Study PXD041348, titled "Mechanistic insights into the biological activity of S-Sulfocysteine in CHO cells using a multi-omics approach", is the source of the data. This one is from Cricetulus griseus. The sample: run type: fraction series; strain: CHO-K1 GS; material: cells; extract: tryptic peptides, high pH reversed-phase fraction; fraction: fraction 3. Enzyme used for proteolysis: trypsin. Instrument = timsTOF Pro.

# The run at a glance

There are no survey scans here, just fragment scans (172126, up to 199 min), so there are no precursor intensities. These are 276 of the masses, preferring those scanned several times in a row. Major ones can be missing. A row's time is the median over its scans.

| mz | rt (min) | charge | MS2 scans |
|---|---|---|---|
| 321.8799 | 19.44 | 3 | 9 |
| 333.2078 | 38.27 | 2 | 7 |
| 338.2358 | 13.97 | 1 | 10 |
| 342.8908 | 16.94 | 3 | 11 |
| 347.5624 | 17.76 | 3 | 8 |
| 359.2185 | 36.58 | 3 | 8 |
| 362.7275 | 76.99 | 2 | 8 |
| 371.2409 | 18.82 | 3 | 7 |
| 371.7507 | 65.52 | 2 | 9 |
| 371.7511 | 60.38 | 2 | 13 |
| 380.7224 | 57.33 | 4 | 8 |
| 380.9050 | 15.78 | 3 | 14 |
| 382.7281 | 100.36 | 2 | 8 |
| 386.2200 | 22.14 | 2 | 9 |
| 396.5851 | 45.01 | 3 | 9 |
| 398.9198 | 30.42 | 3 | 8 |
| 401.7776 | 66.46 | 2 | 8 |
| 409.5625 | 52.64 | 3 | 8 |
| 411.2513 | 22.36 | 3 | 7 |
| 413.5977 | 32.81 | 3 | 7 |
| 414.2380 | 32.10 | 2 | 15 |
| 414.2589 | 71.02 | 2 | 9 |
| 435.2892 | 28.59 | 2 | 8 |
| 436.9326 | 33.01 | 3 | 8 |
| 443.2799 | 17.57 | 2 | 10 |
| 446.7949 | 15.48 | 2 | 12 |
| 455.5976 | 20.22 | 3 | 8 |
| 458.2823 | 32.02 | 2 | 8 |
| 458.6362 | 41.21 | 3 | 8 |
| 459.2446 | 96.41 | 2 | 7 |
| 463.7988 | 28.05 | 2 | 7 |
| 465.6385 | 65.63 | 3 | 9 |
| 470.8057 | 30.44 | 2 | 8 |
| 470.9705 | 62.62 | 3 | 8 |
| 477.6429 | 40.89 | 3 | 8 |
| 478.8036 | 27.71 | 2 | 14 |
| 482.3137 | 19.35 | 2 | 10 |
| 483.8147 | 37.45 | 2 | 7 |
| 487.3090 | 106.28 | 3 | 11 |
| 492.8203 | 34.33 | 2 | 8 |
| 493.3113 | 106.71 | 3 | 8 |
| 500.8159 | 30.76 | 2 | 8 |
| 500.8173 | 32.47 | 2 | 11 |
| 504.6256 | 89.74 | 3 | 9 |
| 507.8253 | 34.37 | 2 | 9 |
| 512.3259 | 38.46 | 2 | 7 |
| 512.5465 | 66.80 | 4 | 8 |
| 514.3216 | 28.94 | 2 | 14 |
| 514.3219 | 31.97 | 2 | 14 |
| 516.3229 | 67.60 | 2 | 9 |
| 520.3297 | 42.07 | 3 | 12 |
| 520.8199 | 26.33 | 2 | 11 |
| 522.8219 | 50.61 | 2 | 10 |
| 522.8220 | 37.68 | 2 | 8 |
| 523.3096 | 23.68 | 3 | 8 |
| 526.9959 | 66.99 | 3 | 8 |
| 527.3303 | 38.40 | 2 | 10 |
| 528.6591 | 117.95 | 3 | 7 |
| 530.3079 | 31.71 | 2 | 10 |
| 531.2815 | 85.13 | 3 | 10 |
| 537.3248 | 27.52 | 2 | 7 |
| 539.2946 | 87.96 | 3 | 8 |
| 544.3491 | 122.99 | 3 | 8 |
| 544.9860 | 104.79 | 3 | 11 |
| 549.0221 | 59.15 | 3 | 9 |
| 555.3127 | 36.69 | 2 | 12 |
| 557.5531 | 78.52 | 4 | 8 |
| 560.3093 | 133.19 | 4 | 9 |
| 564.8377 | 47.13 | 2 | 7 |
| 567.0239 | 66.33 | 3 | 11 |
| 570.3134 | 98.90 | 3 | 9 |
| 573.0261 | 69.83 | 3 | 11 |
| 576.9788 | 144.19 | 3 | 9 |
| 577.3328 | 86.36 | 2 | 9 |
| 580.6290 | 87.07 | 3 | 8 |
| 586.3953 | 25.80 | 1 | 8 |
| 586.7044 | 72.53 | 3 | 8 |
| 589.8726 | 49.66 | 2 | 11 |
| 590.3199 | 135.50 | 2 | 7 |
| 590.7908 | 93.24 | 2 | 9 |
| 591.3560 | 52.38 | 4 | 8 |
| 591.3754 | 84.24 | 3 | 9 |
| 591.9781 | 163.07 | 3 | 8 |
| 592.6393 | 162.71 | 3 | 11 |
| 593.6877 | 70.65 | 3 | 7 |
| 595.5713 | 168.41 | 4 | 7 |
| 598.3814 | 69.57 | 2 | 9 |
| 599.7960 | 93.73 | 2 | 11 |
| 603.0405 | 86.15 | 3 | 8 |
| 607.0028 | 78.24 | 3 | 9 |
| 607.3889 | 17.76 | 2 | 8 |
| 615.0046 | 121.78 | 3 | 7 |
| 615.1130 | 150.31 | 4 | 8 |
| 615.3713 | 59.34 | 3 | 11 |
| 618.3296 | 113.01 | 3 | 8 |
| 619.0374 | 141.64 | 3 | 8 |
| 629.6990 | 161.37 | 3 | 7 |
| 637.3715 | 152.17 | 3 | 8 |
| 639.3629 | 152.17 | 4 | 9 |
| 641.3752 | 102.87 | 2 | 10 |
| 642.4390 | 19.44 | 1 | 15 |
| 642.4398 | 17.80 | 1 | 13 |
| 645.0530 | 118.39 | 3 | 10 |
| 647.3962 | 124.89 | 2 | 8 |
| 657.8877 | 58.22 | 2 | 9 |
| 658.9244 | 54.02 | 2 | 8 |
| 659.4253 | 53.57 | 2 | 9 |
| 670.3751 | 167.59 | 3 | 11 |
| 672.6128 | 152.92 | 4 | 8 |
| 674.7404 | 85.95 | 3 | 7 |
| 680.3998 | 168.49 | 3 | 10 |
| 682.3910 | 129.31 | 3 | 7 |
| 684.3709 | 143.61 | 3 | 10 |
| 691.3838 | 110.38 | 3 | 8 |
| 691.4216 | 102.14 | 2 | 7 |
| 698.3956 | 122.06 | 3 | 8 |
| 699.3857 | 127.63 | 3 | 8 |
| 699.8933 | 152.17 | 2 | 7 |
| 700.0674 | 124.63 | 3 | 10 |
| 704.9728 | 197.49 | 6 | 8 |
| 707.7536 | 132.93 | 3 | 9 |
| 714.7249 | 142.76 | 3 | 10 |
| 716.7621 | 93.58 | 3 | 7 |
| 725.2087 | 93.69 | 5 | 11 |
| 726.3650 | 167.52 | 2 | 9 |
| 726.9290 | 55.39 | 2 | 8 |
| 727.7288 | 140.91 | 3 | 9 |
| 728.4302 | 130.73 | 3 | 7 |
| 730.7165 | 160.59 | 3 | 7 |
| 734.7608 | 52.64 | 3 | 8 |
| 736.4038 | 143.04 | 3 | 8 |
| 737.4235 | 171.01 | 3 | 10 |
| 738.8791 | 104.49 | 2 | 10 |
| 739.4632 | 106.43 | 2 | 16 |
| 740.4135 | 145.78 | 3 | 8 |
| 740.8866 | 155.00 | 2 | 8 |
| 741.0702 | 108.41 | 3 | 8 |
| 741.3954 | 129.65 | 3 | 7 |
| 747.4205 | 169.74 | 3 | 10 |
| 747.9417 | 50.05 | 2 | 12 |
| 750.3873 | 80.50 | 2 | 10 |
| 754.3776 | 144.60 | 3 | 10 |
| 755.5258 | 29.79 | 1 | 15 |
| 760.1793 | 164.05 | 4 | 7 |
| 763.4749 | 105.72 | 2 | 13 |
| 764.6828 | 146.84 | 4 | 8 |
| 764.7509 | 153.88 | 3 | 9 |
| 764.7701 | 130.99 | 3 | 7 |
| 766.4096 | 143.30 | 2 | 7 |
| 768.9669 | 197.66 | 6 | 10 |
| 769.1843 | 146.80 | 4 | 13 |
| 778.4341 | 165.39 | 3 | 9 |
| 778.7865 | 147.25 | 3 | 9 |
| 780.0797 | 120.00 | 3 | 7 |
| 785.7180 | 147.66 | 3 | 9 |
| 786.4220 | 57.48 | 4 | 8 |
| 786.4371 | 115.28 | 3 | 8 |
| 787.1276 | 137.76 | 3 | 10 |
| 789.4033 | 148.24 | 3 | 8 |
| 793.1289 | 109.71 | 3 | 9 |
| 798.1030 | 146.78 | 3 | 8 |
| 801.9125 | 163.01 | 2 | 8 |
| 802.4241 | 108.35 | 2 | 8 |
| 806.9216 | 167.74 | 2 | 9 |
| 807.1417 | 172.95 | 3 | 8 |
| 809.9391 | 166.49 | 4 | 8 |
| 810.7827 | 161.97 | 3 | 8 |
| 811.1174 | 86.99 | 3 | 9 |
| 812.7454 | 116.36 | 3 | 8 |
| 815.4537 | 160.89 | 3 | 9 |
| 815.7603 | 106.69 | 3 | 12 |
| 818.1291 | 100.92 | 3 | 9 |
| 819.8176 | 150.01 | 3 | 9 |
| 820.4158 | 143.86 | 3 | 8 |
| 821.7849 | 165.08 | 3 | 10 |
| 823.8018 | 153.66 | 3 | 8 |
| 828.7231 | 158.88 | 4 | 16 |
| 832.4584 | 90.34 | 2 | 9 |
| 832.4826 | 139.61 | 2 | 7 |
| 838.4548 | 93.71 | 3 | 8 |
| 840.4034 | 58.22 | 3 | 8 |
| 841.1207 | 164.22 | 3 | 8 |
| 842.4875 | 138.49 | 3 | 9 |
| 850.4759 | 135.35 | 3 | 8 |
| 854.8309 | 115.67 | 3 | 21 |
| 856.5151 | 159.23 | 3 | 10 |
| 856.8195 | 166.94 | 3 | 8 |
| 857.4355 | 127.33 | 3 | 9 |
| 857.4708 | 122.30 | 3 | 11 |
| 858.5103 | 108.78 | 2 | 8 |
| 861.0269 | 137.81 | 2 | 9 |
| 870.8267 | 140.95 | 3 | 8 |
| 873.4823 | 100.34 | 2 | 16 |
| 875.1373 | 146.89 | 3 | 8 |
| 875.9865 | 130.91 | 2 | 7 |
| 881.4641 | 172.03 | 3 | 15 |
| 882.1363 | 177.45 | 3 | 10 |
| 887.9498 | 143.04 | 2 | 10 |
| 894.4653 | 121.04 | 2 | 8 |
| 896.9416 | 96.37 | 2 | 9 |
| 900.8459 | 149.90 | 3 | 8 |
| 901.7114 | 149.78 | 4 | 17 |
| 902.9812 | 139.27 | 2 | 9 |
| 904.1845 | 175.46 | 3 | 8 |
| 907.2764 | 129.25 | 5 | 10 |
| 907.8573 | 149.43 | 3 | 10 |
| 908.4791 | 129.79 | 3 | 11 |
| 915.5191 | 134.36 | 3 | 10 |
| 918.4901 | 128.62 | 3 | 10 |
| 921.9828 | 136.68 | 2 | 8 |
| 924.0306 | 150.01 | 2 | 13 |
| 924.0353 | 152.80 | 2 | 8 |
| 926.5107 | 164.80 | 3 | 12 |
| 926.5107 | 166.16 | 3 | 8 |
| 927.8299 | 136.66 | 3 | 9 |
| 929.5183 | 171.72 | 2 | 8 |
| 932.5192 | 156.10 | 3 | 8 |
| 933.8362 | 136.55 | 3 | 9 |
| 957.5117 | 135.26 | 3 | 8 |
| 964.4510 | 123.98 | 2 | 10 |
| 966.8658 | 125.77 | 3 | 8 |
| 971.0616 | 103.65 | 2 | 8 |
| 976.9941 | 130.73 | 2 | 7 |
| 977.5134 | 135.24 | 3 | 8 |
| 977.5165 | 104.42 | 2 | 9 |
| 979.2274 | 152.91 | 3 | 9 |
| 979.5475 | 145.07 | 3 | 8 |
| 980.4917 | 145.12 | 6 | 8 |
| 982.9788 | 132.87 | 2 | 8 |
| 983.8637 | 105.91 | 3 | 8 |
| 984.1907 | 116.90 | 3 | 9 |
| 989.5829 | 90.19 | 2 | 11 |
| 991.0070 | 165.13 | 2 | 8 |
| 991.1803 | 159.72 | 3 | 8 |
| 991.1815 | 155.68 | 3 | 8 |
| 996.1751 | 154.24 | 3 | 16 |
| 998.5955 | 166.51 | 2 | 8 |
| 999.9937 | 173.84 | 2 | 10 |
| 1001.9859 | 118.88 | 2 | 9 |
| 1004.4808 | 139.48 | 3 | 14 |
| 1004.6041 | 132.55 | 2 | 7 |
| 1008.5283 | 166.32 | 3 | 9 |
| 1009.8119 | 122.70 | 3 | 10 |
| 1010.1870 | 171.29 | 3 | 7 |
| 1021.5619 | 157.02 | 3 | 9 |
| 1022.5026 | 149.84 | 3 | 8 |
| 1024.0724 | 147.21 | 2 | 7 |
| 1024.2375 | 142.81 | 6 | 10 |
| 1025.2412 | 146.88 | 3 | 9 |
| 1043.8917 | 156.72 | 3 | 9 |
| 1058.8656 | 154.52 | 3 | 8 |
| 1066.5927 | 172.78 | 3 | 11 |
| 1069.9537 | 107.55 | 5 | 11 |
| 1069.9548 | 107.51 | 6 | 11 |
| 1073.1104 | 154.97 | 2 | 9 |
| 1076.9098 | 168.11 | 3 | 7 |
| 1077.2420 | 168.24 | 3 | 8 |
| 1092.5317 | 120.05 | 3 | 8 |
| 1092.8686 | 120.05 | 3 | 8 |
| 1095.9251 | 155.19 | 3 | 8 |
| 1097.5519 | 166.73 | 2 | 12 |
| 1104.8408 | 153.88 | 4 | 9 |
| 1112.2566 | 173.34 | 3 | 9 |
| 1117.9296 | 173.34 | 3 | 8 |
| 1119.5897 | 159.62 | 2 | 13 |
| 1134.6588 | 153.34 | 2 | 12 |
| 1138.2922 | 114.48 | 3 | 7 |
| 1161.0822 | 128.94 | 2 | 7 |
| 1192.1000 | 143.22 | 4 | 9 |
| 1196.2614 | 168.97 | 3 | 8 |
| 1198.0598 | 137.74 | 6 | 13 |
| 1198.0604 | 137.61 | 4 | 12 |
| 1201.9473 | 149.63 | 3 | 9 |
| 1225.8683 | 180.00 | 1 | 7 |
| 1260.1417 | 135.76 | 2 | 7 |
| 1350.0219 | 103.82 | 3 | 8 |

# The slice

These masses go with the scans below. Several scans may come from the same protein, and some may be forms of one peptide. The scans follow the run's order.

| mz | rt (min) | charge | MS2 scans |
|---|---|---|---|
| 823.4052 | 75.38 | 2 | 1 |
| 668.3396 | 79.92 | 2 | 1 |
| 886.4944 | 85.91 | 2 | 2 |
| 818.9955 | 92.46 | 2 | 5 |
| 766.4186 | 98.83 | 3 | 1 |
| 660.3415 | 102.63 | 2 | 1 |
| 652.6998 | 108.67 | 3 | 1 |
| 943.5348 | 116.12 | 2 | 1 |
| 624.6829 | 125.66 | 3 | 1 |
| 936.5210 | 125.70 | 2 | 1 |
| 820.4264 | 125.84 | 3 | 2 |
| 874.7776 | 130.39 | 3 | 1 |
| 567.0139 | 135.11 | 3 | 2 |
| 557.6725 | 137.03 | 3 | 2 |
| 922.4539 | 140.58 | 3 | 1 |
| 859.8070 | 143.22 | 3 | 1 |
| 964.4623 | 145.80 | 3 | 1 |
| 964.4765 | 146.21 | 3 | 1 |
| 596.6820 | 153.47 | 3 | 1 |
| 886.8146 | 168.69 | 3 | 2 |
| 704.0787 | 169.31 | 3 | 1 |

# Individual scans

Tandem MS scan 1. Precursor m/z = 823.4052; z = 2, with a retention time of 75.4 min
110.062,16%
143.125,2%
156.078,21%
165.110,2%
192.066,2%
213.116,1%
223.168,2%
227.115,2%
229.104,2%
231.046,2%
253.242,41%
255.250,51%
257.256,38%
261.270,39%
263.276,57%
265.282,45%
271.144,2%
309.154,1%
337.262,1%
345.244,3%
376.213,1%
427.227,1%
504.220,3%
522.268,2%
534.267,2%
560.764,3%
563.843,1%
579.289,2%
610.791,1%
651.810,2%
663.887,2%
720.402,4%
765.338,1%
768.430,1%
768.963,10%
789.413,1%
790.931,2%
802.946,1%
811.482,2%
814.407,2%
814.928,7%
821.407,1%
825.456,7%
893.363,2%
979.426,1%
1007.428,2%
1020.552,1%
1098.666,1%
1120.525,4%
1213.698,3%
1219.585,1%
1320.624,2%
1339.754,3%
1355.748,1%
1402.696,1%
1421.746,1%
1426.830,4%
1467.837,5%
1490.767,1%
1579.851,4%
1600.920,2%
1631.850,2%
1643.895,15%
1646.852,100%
Assignments: 156.078 y1 | 227.115 y2 | 427.227 y4 | 534.267 y11^2 | 522.268 b2 | 579.289 b3 | 1007.428 b8 | 1120.525 b9 | 1219.585 b10 | 1320.624 b11 | 1490.767 b13 | 814.407 p-H2O^2
Proposed peptide: [TMTpro]-C[Carbamidomethyl]GGPGC[Carbamidomethyl]GGLVTVAH [strong, 85%] / something unlisted [very weak, 15%]
Source protein: Laminin subunit beta-1 (H671_5g13632, A0A061I094)

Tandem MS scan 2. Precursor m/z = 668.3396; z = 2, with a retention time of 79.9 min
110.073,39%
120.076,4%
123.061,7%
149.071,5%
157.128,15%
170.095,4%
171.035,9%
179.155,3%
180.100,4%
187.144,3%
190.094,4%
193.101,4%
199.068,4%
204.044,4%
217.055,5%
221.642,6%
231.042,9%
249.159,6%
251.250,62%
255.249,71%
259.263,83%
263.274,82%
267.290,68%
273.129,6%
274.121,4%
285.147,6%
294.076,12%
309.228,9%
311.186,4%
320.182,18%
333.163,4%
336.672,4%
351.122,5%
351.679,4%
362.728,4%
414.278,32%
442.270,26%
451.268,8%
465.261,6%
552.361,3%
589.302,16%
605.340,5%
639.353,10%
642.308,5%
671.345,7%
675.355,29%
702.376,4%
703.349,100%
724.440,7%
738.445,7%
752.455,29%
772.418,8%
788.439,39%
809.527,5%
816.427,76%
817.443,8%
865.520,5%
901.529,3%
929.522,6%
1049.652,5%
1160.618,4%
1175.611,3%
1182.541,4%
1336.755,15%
Assignments: 294.076 y2 | 442.270 b1 | 589.302 b2 | 703.349 b3 | 816.427 b4 | 929.522 b5 | 465.261 b5^2 | 639.353 b3-CH4SO | 865.520 b5-CH4SO | 414.278 a1 | 675.355 a3 | 788.439 a4 | 110.073 imm(H)
Proposed peptide: [TMTpro]-HM[Oxidation]NLILC[Carbamidomethyl]D [very strong, 98%]
Source protein: Small nuclear ribonucleoprotein-associated protein (Snrpb, A0A8C2N0Q5)

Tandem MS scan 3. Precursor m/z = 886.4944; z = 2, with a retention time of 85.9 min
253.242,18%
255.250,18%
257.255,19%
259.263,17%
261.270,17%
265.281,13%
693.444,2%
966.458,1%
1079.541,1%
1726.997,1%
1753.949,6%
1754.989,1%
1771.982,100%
Assignments: 693.444 y3 | 966.458 b6 | 1079.541 b7 | 1771.982 p
Proposed peptide: [TMTpro]-C[Carbamidomethyl]NTNTAIELK[TMTpro] [weak, 60%] / something unlisted [weak, 40%]
Source protein: Histone acetyltransferase type B catalytic subunit (Hat1, A0A8C2LIU2), if the peptide is right

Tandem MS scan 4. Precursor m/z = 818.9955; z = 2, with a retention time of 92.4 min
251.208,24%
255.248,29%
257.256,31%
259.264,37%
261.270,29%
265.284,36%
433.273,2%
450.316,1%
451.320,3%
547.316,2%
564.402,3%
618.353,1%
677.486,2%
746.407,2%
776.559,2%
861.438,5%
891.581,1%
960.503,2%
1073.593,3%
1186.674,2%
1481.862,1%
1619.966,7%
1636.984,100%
Assignments: 451.320 y1 | 564.402 y2 | 677.486 y3 | 776.559 y4 | 891.581 y5 | 433.273 b1 | 547.316 b2 | 618.353 b3 | 746.407 b4 | 861.438 b5 | 960.503 b6 | 1073.593 b7 | 1186.674 b8 | 1636.984 p
Proposed peptide: [TMTpro]-QNAQDVLLK[TMTpro] [strong, 90%]
Source protein: Laminin subunit beta-1 (H671_5g13632, A0A061I094)

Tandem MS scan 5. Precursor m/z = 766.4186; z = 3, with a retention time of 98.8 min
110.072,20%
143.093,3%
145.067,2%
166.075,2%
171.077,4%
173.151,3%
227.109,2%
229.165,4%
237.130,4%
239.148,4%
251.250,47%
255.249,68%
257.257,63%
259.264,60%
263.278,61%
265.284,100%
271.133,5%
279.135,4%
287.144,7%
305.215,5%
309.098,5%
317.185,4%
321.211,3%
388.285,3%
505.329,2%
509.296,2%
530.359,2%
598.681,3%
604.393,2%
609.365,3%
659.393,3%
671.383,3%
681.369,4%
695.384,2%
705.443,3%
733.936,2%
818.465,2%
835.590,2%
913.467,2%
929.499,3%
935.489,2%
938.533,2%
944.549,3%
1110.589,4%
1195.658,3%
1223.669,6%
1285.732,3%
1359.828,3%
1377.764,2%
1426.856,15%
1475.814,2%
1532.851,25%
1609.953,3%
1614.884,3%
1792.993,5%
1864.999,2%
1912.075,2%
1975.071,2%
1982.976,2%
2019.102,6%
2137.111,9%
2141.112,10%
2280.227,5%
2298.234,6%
Assignments: 279.135 y2 | 505.329 b2 | 604.393 b3 | 705.443 b4 | 1110.589 b8 | 1223.669 b9 | 1792.993 b11 | 2019.102 b13 | 1195.658 a9 | 110.072 imm(H) | 305.215 intact tag
Proposed peptide: [TMTpro]-LSVTSTC[Carbamidomethyl]GLHK[TMTpro]PEPY [weak, 45%] / something unlisted [weak, 55%]
Source protein: Laminin subunit beta-1 (H671_5g13632, A0A061I094), if the peptide is right

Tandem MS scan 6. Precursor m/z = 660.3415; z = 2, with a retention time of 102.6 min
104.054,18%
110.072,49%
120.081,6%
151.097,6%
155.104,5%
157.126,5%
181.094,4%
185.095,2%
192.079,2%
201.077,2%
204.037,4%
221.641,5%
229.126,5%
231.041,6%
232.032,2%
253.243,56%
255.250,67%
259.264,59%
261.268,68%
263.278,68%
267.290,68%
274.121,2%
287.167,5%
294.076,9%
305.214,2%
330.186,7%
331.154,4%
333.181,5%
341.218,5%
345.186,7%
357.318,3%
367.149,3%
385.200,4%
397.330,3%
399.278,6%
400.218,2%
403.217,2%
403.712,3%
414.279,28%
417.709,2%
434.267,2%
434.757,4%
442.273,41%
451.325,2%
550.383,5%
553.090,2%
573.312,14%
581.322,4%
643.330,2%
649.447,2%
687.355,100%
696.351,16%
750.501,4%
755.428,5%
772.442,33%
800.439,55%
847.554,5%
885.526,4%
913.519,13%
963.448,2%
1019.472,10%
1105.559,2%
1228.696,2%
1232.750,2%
Compared with scan 2, the neutral mass is about 16.00 Da lighter. The peaks in common include scan 2's b1 and y2. Shifted by that mass: that scan's b2 to 573.312, b3 to 687.355, b4 to 800.439, b5 to 913.519.
Assignments: 294.076 y2 | 442.273 b1 | 573.312 b2 | 687.355 b3 | 800.439 b4 | 913.519 b5 | 414.279 a1 | 772.442 a4 | 885.526 a5 | 341.218 int(NLI) | 104.054 imm(M) | 110.072 imm(H) | 305.214 intact tag
Proposed peptide: [TMTpro]-HMNLILC[Carbamidomethyl]D [strong, 95%]
Source protein: Small nuclear ribonucleoprotein-associated protein (Snrpb, A0A8C2N0Q5)

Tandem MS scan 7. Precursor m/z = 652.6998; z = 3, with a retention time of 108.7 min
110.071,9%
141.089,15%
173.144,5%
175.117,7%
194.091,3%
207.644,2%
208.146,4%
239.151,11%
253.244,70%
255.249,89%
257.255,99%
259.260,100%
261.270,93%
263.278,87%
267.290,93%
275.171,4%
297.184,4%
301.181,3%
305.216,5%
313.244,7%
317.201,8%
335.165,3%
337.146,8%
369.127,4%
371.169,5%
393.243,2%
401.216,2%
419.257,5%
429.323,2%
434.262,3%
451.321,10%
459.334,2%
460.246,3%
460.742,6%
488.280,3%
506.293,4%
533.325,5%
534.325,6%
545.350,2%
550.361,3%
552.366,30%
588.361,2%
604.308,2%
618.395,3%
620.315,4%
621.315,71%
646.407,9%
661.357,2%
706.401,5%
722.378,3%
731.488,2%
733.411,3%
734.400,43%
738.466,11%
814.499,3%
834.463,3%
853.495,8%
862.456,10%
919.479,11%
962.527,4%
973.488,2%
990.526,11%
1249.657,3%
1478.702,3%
Assignments: 451.321 y1 | 552.366 y2 | 738.466 y4 | 853.495 y5 | 419.257 b1 | 506.293 b2 | 621.315 b3 | 734.400 b4 | 862.456 b5 | 919.479 b6 | 990.526 b7 | 488.280 b2-H2O | 973.488 b7-NH3 | 706.401 a4 | 834.463 a5 | 962.527 a7 | 305.216 intact tag
Proposed peptide: [TMTpro]-NSDIQGALDSVTK[TMTpro] [very strong, 99%]
Source protein: Laminin subunit beta-1 (H671_5g13632, A0A061I094)

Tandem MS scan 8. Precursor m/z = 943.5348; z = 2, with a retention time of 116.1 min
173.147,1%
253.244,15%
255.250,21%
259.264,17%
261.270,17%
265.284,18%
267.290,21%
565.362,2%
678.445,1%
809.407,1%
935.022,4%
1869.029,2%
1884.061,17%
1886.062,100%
Assignments: none
Proposed peptide: none found

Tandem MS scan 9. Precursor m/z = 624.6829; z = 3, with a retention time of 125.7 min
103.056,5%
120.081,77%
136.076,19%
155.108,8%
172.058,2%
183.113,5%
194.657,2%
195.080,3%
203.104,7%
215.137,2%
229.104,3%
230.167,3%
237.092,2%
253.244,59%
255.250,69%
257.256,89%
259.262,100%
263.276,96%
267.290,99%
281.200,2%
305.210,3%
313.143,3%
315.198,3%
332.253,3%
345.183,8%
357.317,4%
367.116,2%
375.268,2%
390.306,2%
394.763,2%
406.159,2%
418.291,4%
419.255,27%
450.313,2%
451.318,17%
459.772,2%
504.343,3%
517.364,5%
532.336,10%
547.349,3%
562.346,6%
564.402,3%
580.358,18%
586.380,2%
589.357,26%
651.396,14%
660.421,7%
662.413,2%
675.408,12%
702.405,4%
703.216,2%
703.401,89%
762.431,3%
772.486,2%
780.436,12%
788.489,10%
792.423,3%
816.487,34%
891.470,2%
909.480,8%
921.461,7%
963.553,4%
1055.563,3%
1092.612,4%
Assignments: 451.318 y1 | 580.358 y2 | 651.396 y3 | 780.436 y4 | 909.480 y5 | 419.255 b1 | 532.336 b2 | 589.357 b3 | 703.401 b4 | 816.487 b5 | 963.553 b6 | 562.346 y2-H2O | 762.431 y4-H2O | 891.470 y5-H2O | 504.343 a2 | 675.408 a4 | 788.489 a5 | 406.159 int(FEE) | 120.081 imm(F) | 305.210 intact tag
Proposed peptide: [TMTpro]-NIGNLFEEAEK[TMTpro] [very strong, 99%]
Source protein: Laminin subunit beta-1 (H671_5g13632, A0A061I094)

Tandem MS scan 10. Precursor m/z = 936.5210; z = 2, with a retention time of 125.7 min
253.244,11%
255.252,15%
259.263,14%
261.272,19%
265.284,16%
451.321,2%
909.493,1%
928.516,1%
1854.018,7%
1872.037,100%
Assignments: 451.321 y1 | 909.493 y5 | 1872.037 p
Proposed peptide: [TMTpro]-NIGNLFEEAEK[TMTpro] [weak, 60%] / something unlisted [weak, 40%]
Source protein: Laminin subunit beta-1 (H671_5g13632, A0A061I094), if the peptide is right

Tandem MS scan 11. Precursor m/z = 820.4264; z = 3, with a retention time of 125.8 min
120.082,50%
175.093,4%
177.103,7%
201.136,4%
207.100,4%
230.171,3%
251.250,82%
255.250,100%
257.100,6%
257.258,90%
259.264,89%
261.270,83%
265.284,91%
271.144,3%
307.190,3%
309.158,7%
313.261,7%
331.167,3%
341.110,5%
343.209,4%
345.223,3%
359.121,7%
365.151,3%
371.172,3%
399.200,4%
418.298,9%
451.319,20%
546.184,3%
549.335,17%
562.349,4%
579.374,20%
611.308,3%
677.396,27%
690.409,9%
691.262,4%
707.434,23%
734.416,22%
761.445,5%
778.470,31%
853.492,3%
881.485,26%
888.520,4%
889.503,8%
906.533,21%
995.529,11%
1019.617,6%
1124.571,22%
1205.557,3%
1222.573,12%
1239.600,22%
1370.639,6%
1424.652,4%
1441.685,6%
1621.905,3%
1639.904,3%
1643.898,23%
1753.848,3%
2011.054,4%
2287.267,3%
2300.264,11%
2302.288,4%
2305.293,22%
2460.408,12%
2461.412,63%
Assignments: none
Proposed peptide: no confident match

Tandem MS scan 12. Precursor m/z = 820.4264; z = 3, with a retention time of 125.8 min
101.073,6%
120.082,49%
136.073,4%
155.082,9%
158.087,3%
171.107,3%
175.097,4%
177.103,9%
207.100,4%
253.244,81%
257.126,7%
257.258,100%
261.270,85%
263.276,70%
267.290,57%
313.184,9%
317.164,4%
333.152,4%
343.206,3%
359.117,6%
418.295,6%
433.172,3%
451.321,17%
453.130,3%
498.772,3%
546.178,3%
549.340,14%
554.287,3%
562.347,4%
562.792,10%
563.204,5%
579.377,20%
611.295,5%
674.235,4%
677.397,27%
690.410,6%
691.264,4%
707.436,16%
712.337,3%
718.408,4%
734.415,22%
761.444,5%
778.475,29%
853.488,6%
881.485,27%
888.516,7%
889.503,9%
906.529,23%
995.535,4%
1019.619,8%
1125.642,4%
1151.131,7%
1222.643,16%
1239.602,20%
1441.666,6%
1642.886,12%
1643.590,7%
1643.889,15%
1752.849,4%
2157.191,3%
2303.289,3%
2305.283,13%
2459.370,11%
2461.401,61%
Assignments: none
Proposed peptide: none found

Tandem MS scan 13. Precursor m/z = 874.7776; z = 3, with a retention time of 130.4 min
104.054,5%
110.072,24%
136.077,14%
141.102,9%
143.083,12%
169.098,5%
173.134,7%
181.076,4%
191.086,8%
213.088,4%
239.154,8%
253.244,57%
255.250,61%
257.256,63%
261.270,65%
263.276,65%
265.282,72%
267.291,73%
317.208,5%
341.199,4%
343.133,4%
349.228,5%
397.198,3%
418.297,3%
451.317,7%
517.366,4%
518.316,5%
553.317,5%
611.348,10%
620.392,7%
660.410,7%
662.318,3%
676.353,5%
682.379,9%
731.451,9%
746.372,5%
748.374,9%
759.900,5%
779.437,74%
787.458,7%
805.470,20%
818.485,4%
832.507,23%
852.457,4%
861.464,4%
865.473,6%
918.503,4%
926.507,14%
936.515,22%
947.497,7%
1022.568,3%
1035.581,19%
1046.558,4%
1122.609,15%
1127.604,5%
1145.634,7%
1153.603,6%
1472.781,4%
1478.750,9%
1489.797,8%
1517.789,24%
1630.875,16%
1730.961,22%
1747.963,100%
Assignments: 451.317 y1 | 611.348 y2 | 682.379 y3 | 779.437 y4 | 926.507 y5 | 517.366 b2 | 805.470 b6 | 936.515 b7 | 1035.581 b8 | 1122.609 b9 | 787.458 b6-H2O | 918.503 b7-H2O | 104.054 imm(M)
Proposed peptide: [TMTpro]-VLGSGSMVSMQDEAFPAC[Carbamidomethyl]K[TMTpro] [very strong, 99%]
Source protein: Microtubule-associated protein 1S (H671_1g2639, A0A061IMC6)

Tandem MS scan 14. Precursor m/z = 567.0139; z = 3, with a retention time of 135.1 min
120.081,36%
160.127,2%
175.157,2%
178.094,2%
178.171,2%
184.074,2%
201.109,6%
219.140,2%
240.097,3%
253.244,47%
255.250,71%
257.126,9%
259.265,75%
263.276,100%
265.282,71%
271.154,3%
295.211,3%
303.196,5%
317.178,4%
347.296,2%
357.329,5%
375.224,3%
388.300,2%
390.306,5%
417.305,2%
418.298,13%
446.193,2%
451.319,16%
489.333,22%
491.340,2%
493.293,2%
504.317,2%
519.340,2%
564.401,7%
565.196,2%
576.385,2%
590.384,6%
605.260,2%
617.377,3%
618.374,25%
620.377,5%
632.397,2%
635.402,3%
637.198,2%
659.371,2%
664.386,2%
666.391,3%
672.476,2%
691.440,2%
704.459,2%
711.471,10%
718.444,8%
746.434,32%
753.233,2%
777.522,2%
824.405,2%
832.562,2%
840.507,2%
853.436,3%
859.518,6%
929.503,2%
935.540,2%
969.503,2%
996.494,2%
Assignments: 451.319 y1 | 564.401 y2 | 711.471 y3 | 840.507 y4 | 418.298 b1 | 489.333 b2 | 618.374 b3 | 746.434 b4 | 859.518 b5 | 390.306 a1 | 590.384 a3 | 718.444 a4 | 120.081 imm(F)
Proposed peptide: [TMTpro]-LAEQLEFIK[TMTpro] [very strong, 99%]
Source protein: Laminin subunit beta-1 (H671_5g13632, A0A061I094)

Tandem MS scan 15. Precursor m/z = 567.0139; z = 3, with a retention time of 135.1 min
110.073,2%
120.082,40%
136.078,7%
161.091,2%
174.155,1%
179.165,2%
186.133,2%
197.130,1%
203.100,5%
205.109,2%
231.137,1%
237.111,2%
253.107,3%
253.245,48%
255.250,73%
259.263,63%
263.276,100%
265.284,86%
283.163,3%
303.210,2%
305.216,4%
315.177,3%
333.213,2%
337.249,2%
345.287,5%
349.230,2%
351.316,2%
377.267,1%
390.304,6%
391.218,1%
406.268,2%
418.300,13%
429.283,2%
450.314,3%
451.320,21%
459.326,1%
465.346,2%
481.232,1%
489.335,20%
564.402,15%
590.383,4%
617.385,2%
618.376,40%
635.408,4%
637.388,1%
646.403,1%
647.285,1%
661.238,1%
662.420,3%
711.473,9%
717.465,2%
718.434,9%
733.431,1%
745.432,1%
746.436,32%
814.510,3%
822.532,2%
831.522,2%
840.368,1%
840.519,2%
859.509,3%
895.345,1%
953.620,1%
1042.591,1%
Same precursor as scan 14 and at about the same time. Recurring here: scan 14's b2, b3, b4, b5, y1, y2, y3 and y4.
Assignments: 451.320 y1 | 564.402 y2 | 711.473 y3 | 840.519 y4 | 418.300 b1 | 489.335 b2 | 618.376 b3 | 746.436 b4 | 859.509 b5 | 390.304 a1 | 590.383 a3 | 831.522 a5 | 120.082 imm(F) | 305.216 intact tag
Proposed peptide: [TMTpro]-LAEQLEFIK[TMTpro] [very strong, 99%]
Source protein: Laminin subunit beta-1 (H671_5g13632, A0A061I094)

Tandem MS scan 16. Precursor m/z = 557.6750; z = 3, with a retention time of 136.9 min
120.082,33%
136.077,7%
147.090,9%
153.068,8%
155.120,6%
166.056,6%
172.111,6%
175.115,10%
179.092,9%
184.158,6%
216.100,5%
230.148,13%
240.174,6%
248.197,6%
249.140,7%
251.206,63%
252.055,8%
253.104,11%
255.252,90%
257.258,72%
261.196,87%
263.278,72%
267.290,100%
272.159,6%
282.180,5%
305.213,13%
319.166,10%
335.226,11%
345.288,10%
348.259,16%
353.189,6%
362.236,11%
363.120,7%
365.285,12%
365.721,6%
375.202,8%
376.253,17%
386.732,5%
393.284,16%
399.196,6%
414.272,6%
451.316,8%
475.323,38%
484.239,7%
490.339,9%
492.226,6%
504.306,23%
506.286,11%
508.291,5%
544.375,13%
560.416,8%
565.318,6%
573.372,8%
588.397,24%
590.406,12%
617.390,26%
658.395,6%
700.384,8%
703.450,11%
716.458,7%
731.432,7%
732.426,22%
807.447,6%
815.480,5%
Assignments: none
Proposed peptide: unidentified

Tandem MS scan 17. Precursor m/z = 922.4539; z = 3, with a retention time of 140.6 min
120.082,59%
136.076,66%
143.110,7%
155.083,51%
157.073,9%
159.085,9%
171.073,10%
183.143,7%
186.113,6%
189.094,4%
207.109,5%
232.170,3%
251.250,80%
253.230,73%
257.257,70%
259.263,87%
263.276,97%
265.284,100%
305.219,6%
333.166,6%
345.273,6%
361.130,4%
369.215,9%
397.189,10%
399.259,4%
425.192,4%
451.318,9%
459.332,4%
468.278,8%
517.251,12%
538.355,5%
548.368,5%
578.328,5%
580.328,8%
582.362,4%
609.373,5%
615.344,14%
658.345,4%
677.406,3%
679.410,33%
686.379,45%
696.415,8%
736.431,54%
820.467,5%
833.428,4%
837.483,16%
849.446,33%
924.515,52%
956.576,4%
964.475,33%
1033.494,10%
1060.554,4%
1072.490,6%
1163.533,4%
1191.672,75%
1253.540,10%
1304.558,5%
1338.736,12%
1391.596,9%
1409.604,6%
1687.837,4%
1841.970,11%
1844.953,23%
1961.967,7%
Assignments: 451.318 y1 | 582.362 y2 | 679.410 y3 | 736.431 y4 | 837.483 y5 | 924.515 y6 | 1191.672 y9 | 1338.736 y10 | 468.278 b1 | 615.344 b2 | 686.379 b3 | 849.446 b4 | 964.475 b5 | 1253.540 b7 | 820.467 y5-NH3 | 1409.604 b9-H2O | 120.082 imm(F) | 136.076 imm(Y)
Proposed peptide: [TMTpro]-YFAYDC[Carbamidomethyl]ESSFPGISTGPMK[TMTpro] [very strong, 99%]
Source protein: Laminin subunit beta-1 (H671_5g13632, A0A061I094)

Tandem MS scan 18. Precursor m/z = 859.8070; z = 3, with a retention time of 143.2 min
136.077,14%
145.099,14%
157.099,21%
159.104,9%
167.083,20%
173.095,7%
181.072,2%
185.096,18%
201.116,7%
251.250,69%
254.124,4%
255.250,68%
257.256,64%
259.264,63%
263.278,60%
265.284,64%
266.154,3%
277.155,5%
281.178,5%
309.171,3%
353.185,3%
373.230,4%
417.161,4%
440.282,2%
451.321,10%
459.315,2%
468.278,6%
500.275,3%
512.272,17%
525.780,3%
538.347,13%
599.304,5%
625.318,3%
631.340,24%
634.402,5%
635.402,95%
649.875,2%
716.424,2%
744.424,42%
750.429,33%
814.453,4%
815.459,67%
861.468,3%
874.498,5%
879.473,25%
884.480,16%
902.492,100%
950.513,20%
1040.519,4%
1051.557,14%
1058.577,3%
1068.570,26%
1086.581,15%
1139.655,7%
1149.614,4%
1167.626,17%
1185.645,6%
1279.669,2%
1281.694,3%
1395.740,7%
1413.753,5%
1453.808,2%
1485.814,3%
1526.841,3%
Assignments: 451.321 y1 | 538.347 y2 | 635.402 y3 | 750.429 y4 | 879.473 y5 | 950.513 y6 | 1051.557 y7 | 1279.669 y9 | 468.278 b1 | 631.340 b2 | 744.424 b3 | 815.459 b4 | 902.492 b5 | 1086.581 b7 | 1185.645 b8 | 1413.753 b10 | 1526.841 b11 | 861.468 y5-H2O | 884.480 b5-H2O | 1068.570 b7-H2O | 1167.626 b8-H2O | 1395.740 b10-H2O | 440.282 a1 | 716.424 a3 | 874.498 a5 | 1058.577 a7 | 277.155 int(YI) | 417.161 int(TAED) | 512.272 int(PSVLD) | 136.077 imm(Y)
Proposed peptide: [TMTpro]-YYIASPSVLDITAEDPSK[TMTpro] [very strong, 99%]
Source protein: Histone acetyltransferase type B catalytic subunit (Hat1, A0A8C2LIU2)

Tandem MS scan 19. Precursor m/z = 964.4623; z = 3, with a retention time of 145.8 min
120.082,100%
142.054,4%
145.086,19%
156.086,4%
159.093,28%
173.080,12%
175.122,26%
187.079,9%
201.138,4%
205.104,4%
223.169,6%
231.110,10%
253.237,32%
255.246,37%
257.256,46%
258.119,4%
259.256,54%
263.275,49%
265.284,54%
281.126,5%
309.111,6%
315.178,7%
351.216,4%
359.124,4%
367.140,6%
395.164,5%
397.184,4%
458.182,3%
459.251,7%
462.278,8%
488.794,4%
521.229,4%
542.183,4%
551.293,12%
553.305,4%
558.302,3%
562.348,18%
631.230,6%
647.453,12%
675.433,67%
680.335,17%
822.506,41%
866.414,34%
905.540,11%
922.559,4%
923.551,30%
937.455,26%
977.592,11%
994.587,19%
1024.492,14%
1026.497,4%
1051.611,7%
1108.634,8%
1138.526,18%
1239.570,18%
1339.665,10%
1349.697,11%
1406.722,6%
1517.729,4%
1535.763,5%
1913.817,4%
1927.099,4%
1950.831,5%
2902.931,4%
Assignments: 175.122 y1 | 551.293 y4 | 680.335 y5 | 866.414 y6 | 937.455 y7 | 1024.492 y8 | 1138.526 y9 | 1239.570 y10 | 562.348 b3 | 675.433 b4 | 822.506 b5 | 923.551 b6 | 994.587 b7 | 1051.611 b8 | 1108.634 b9 | 1950.831 y19-H2O | 905.540 b6-H2O | 1349.697 b12-H2O | 1406.722 b13-H2O | 1535.763 b14-H2O | 120.082 imm(F) | 159.093 imm(W)
Proposed peptide: [TMTpro]-SLGIFTAGGSGDGEVTNSAWETFQR [strong, 90%]
Source protein: Laminin subunit beta-1 (H671_5g13632, A0A061I094)

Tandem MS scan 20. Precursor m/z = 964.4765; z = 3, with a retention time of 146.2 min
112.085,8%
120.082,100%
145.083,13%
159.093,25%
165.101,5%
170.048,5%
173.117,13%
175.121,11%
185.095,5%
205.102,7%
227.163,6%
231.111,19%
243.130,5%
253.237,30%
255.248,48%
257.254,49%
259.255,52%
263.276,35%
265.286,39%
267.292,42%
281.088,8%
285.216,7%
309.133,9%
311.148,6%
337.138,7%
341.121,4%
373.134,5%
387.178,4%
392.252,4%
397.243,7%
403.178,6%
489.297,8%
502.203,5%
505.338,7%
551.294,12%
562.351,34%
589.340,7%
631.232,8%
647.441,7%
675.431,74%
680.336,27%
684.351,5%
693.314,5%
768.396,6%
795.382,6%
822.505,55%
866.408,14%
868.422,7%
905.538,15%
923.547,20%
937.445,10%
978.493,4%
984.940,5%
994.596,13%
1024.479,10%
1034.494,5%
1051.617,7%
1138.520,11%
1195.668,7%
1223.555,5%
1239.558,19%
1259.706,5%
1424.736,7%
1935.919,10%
The same precursor as scan 19 and at about the same time. Recurring here: scan 19's y1, y4, y5, y6, y7, y8, y9 and y10.
Assignments: 175.121 y1 | 551.294 y4 | 680.336 y5 | 866.408 y6 | 937.445 y7 | 1024.479 y8 | 1138.520 y9 | 1239.558 y10 | 984.940 y19^2 | 392.252 b1 | 505.338 b2 | 562.351 b3 | 675.431 b4 | 822.505 b5 | 923.547 b6 | 994.596 b7 | 1051.617 b8 | 1195.668 b10 | 1424.736 b13 | 905.538 b6-H2O | 647.441 a4 | 120.082 imm(F) | 159.093 imm(W)
Proposed peptide: [TMTpro]-SLGIFTAGGSGDGEVTNSAWETFQR [very strong, 99%]
Source protein: Laminin subunit beta-1 (H671_5g13632, A0A061I094)

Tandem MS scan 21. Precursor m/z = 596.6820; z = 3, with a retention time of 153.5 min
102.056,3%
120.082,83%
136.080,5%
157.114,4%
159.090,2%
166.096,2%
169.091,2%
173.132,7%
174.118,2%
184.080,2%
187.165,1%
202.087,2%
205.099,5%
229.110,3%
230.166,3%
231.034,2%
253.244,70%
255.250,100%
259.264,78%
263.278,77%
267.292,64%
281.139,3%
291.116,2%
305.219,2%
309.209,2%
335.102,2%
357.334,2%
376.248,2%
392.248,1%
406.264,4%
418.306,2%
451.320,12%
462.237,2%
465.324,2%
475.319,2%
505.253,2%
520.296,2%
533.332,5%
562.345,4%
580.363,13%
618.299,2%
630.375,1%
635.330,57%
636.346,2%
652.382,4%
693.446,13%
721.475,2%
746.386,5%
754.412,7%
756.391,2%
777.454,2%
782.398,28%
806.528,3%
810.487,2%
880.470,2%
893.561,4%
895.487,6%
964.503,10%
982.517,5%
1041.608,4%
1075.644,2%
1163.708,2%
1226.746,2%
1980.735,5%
Assignments: 451.320 y1 | 580.363 y2 | 693.446 y3 | 806.528 y4 | 893.561 y5 | 406.264 b1 | 635.330 b3 | 782.398 b4 | 895.487 b5 | 982.517 b6 | 562.345 y2-H2O | 618.299 b3-NH3 | 964.503 b6-H2O | 102.056 imm(E) | 120.082 imm(F)
Proposed peptide: [TMTpro]-TNDFLSLLEK[TMTpro] [very strong, 99%]
Source protein: Histone acetyltransferase type B catalytic subunit (Hat1, A0A8C2LIU2)

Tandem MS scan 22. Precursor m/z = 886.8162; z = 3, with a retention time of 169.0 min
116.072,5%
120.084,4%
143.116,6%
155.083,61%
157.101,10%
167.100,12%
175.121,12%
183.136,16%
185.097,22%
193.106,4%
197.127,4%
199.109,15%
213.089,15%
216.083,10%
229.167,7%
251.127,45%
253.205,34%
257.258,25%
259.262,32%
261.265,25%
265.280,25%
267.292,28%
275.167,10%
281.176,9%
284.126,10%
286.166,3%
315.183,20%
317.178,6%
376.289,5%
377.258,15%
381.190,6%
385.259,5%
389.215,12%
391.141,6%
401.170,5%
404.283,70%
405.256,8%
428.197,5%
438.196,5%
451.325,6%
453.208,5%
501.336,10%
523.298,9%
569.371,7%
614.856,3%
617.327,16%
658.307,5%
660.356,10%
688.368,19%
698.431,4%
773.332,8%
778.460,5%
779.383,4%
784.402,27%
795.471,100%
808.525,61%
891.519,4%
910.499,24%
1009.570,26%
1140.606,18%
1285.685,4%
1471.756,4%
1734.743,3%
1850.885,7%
Assignments: 175.121 y1 | 385.259 y3 | 569.371 y5 | 795.471 y7 | 910.499 y8 | 1009.570 y9 | 1140.606 y10 | 784.402 y14^2 | 404.283 b1 | 501.336 b2 | 808.525 b5 | 376.289 a1 | 284.126 int(PDA) | 428.197 int(PGIC[Carbamidomethyl]) | 438.196 int(PDAPG) | 617.327 int(PPPLPD) | 658.307 int(PGIC[Carbamidomethyl]MV)
Proposed peptide: [TMTpro]-VPPPLPDAPGIC[Carbamidomethyl]MVDPEALLPR [very strong, 99%]
Source protein: Microtubule-associated protein 1S (H671_1g2639, A0A061IMC6)

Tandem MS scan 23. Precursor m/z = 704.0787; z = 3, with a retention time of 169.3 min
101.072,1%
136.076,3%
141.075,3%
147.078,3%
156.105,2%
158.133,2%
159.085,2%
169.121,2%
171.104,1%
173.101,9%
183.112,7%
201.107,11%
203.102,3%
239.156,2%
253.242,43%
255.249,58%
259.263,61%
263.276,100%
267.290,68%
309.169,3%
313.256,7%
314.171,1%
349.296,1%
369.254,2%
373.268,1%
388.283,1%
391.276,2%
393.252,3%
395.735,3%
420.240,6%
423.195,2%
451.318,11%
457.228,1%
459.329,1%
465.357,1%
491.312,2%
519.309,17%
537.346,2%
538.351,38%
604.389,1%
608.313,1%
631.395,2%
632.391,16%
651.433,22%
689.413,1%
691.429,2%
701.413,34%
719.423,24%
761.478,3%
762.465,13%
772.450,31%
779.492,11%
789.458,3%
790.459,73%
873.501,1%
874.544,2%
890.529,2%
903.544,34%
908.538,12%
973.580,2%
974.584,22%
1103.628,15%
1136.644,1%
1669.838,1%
Assignments: 451.318 y1 | 538.351 y2 | 651.433 y3 | 779.492 y4 | 908.538 y5 | 1136.644 y7 | 420.240 b1 | 519.309 b2 | 632.391 b3 | 719.423 b4 | 790.459 b5 | 903.544 b6 | 974.584 b7 | 1103.628 b8 | 761.478 y4-H2O | 762.465 y4-NH3 | 890.529 y5-H2O | 701.413 b4-H2O | 772.450 b5-H2O | 491.312 a2 | 691.429 a4 | 314.171 int(LAE) | 101.072 imm(Q)
Proposed peptide: [TMTpro]-DVLSALAEVEQLSK[TMTpro] [very strong, 99%]
Source protein: Laminin subunit beta-1 (H671_5g13632, A0A061I094)

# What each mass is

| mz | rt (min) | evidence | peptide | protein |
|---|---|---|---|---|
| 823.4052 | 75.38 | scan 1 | [TMTpro]-C[Carbamidomethyl]GGPGC[Carbamidomethyl]GGLVTVAH | Laminin subunit beta-1 (A0A061I094) |
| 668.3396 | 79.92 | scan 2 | [TMTpro]-HM[Oxidation]NLILC[Carbamidomethyl]D | Snrpb |
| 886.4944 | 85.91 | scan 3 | [TMTpro]-C[Carbamidomethyl]NTNTAIELK[TMTpro] (uncertain) | Hat1, if the peptide is right |
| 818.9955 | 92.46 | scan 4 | [TMTpro]-QNAQDVLLK[TMTpro] | Laminin subunit beta-1 (A0A061I094) |
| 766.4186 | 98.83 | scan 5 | [TMTpro]-LSVTSTC[Carbamidomethyl]GLHK[TMTpro]PEPY (only a guess) | Laminin subunit beta-1 (A0A061I094), if the peptide is right |
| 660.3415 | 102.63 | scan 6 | [TMTpro]-HMNLILC[Carbamidomethyl]D | Snrpb |
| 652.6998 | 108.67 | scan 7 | [TMTpro]-NSDIQGALDSVTK[TMTpro] | Laminin subunit beta-1 (A0A061I094) |
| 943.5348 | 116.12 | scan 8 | no label | - |
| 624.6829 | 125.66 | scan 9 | [TMTpro]-NIGNLFEEAEK[TMTpro] | Laminin subunit beta-1 (A0A061I094) |
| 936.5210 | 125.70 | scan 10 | [TMTpro]-NIGNLFEEAEK[TMTpro] (uncertain) | Laminin subunit beta-1 (A0A061I094), if the peptide is right |
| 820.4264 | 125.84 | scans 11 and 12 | no label | - |
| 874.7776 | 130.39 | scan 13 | [TMTpro]-VLGSGSMVSMQDEAFPAC[Carbamidomethyl]K[TMTpro] | Microtubule-associated protein 1S (A0A061IMC6) |
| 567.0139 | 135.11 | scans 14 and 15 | [TMTpro]-LAEQLEFIK[TMTpro] | Laminin subunit beta-1 (A0A061I094) |
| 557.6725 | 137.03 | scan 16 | no label | - |
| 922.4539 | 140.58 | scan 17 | [TMTpro]-YFAYDC[Carbamidomethyl]ESSFPGISTGPMK[TMTpro] | Laminin subunit beta-1 (A0A061I094) |
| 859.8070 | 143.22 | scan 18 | [TMTpro]-YYIASPSVLDITAEDPSK[TMTpro] | Hat1 |
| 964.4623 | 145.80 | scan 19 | [TMTpro]-SLGIFTAGGSGDGEVTNSAWETFQR | Laminin subunit beta-1 (A0A061I094) |
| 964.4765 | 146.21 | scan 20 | [TMTpro]-SLGIFTAGGSGDGEVTNSAWETFQR | Laminin subunit beta-1 (A0A061I094) |
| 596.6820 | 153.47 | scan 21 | [TMTpro]-TNDFLSLLEK[TMTpro] | Hat1 |
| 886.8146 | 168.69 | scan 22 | [TMTpro]-VPPPLPDAPGIC[Carbamidomethyl]MVDPEALLPR | Microtubule-associated protein 1S (A0A061IMC6) |
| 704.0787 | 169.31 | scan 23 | [TMTpro]-DVLSALAEVEQLSK[TMTpro] | Laminin subunit beta-1 (A0A061I094) |

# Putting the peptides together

- Scans 1, 4, 7, 9, 14, 15, 17, 19, 20 and 23: 8 peptides of Laminin subunit beta-1 (H671_5g13632, A0A061I094). These scans cover residues 239-257, 786-810, 1319-1329, 1376-1397, 1499-1512, 1524-1537 and 1551-1559 of its 1860 residues. Scans 5 and 10 may belong here too.
- Scans 13 and 22: 2 peptides of Microtubule-associated protein 1S (H671_1g2639, A0A061IMC6). These scans cover residues 766-787 and 975-993 of its 996 residues.
- Scans 18 and 21: 2 peptides of Histone acetyltransferase type B catalytic subunit (Hat1, A0A8C2LIU2). These scans cover residues 123-132 and 263-280 of its 419 residues. Scan 3 may belong here too.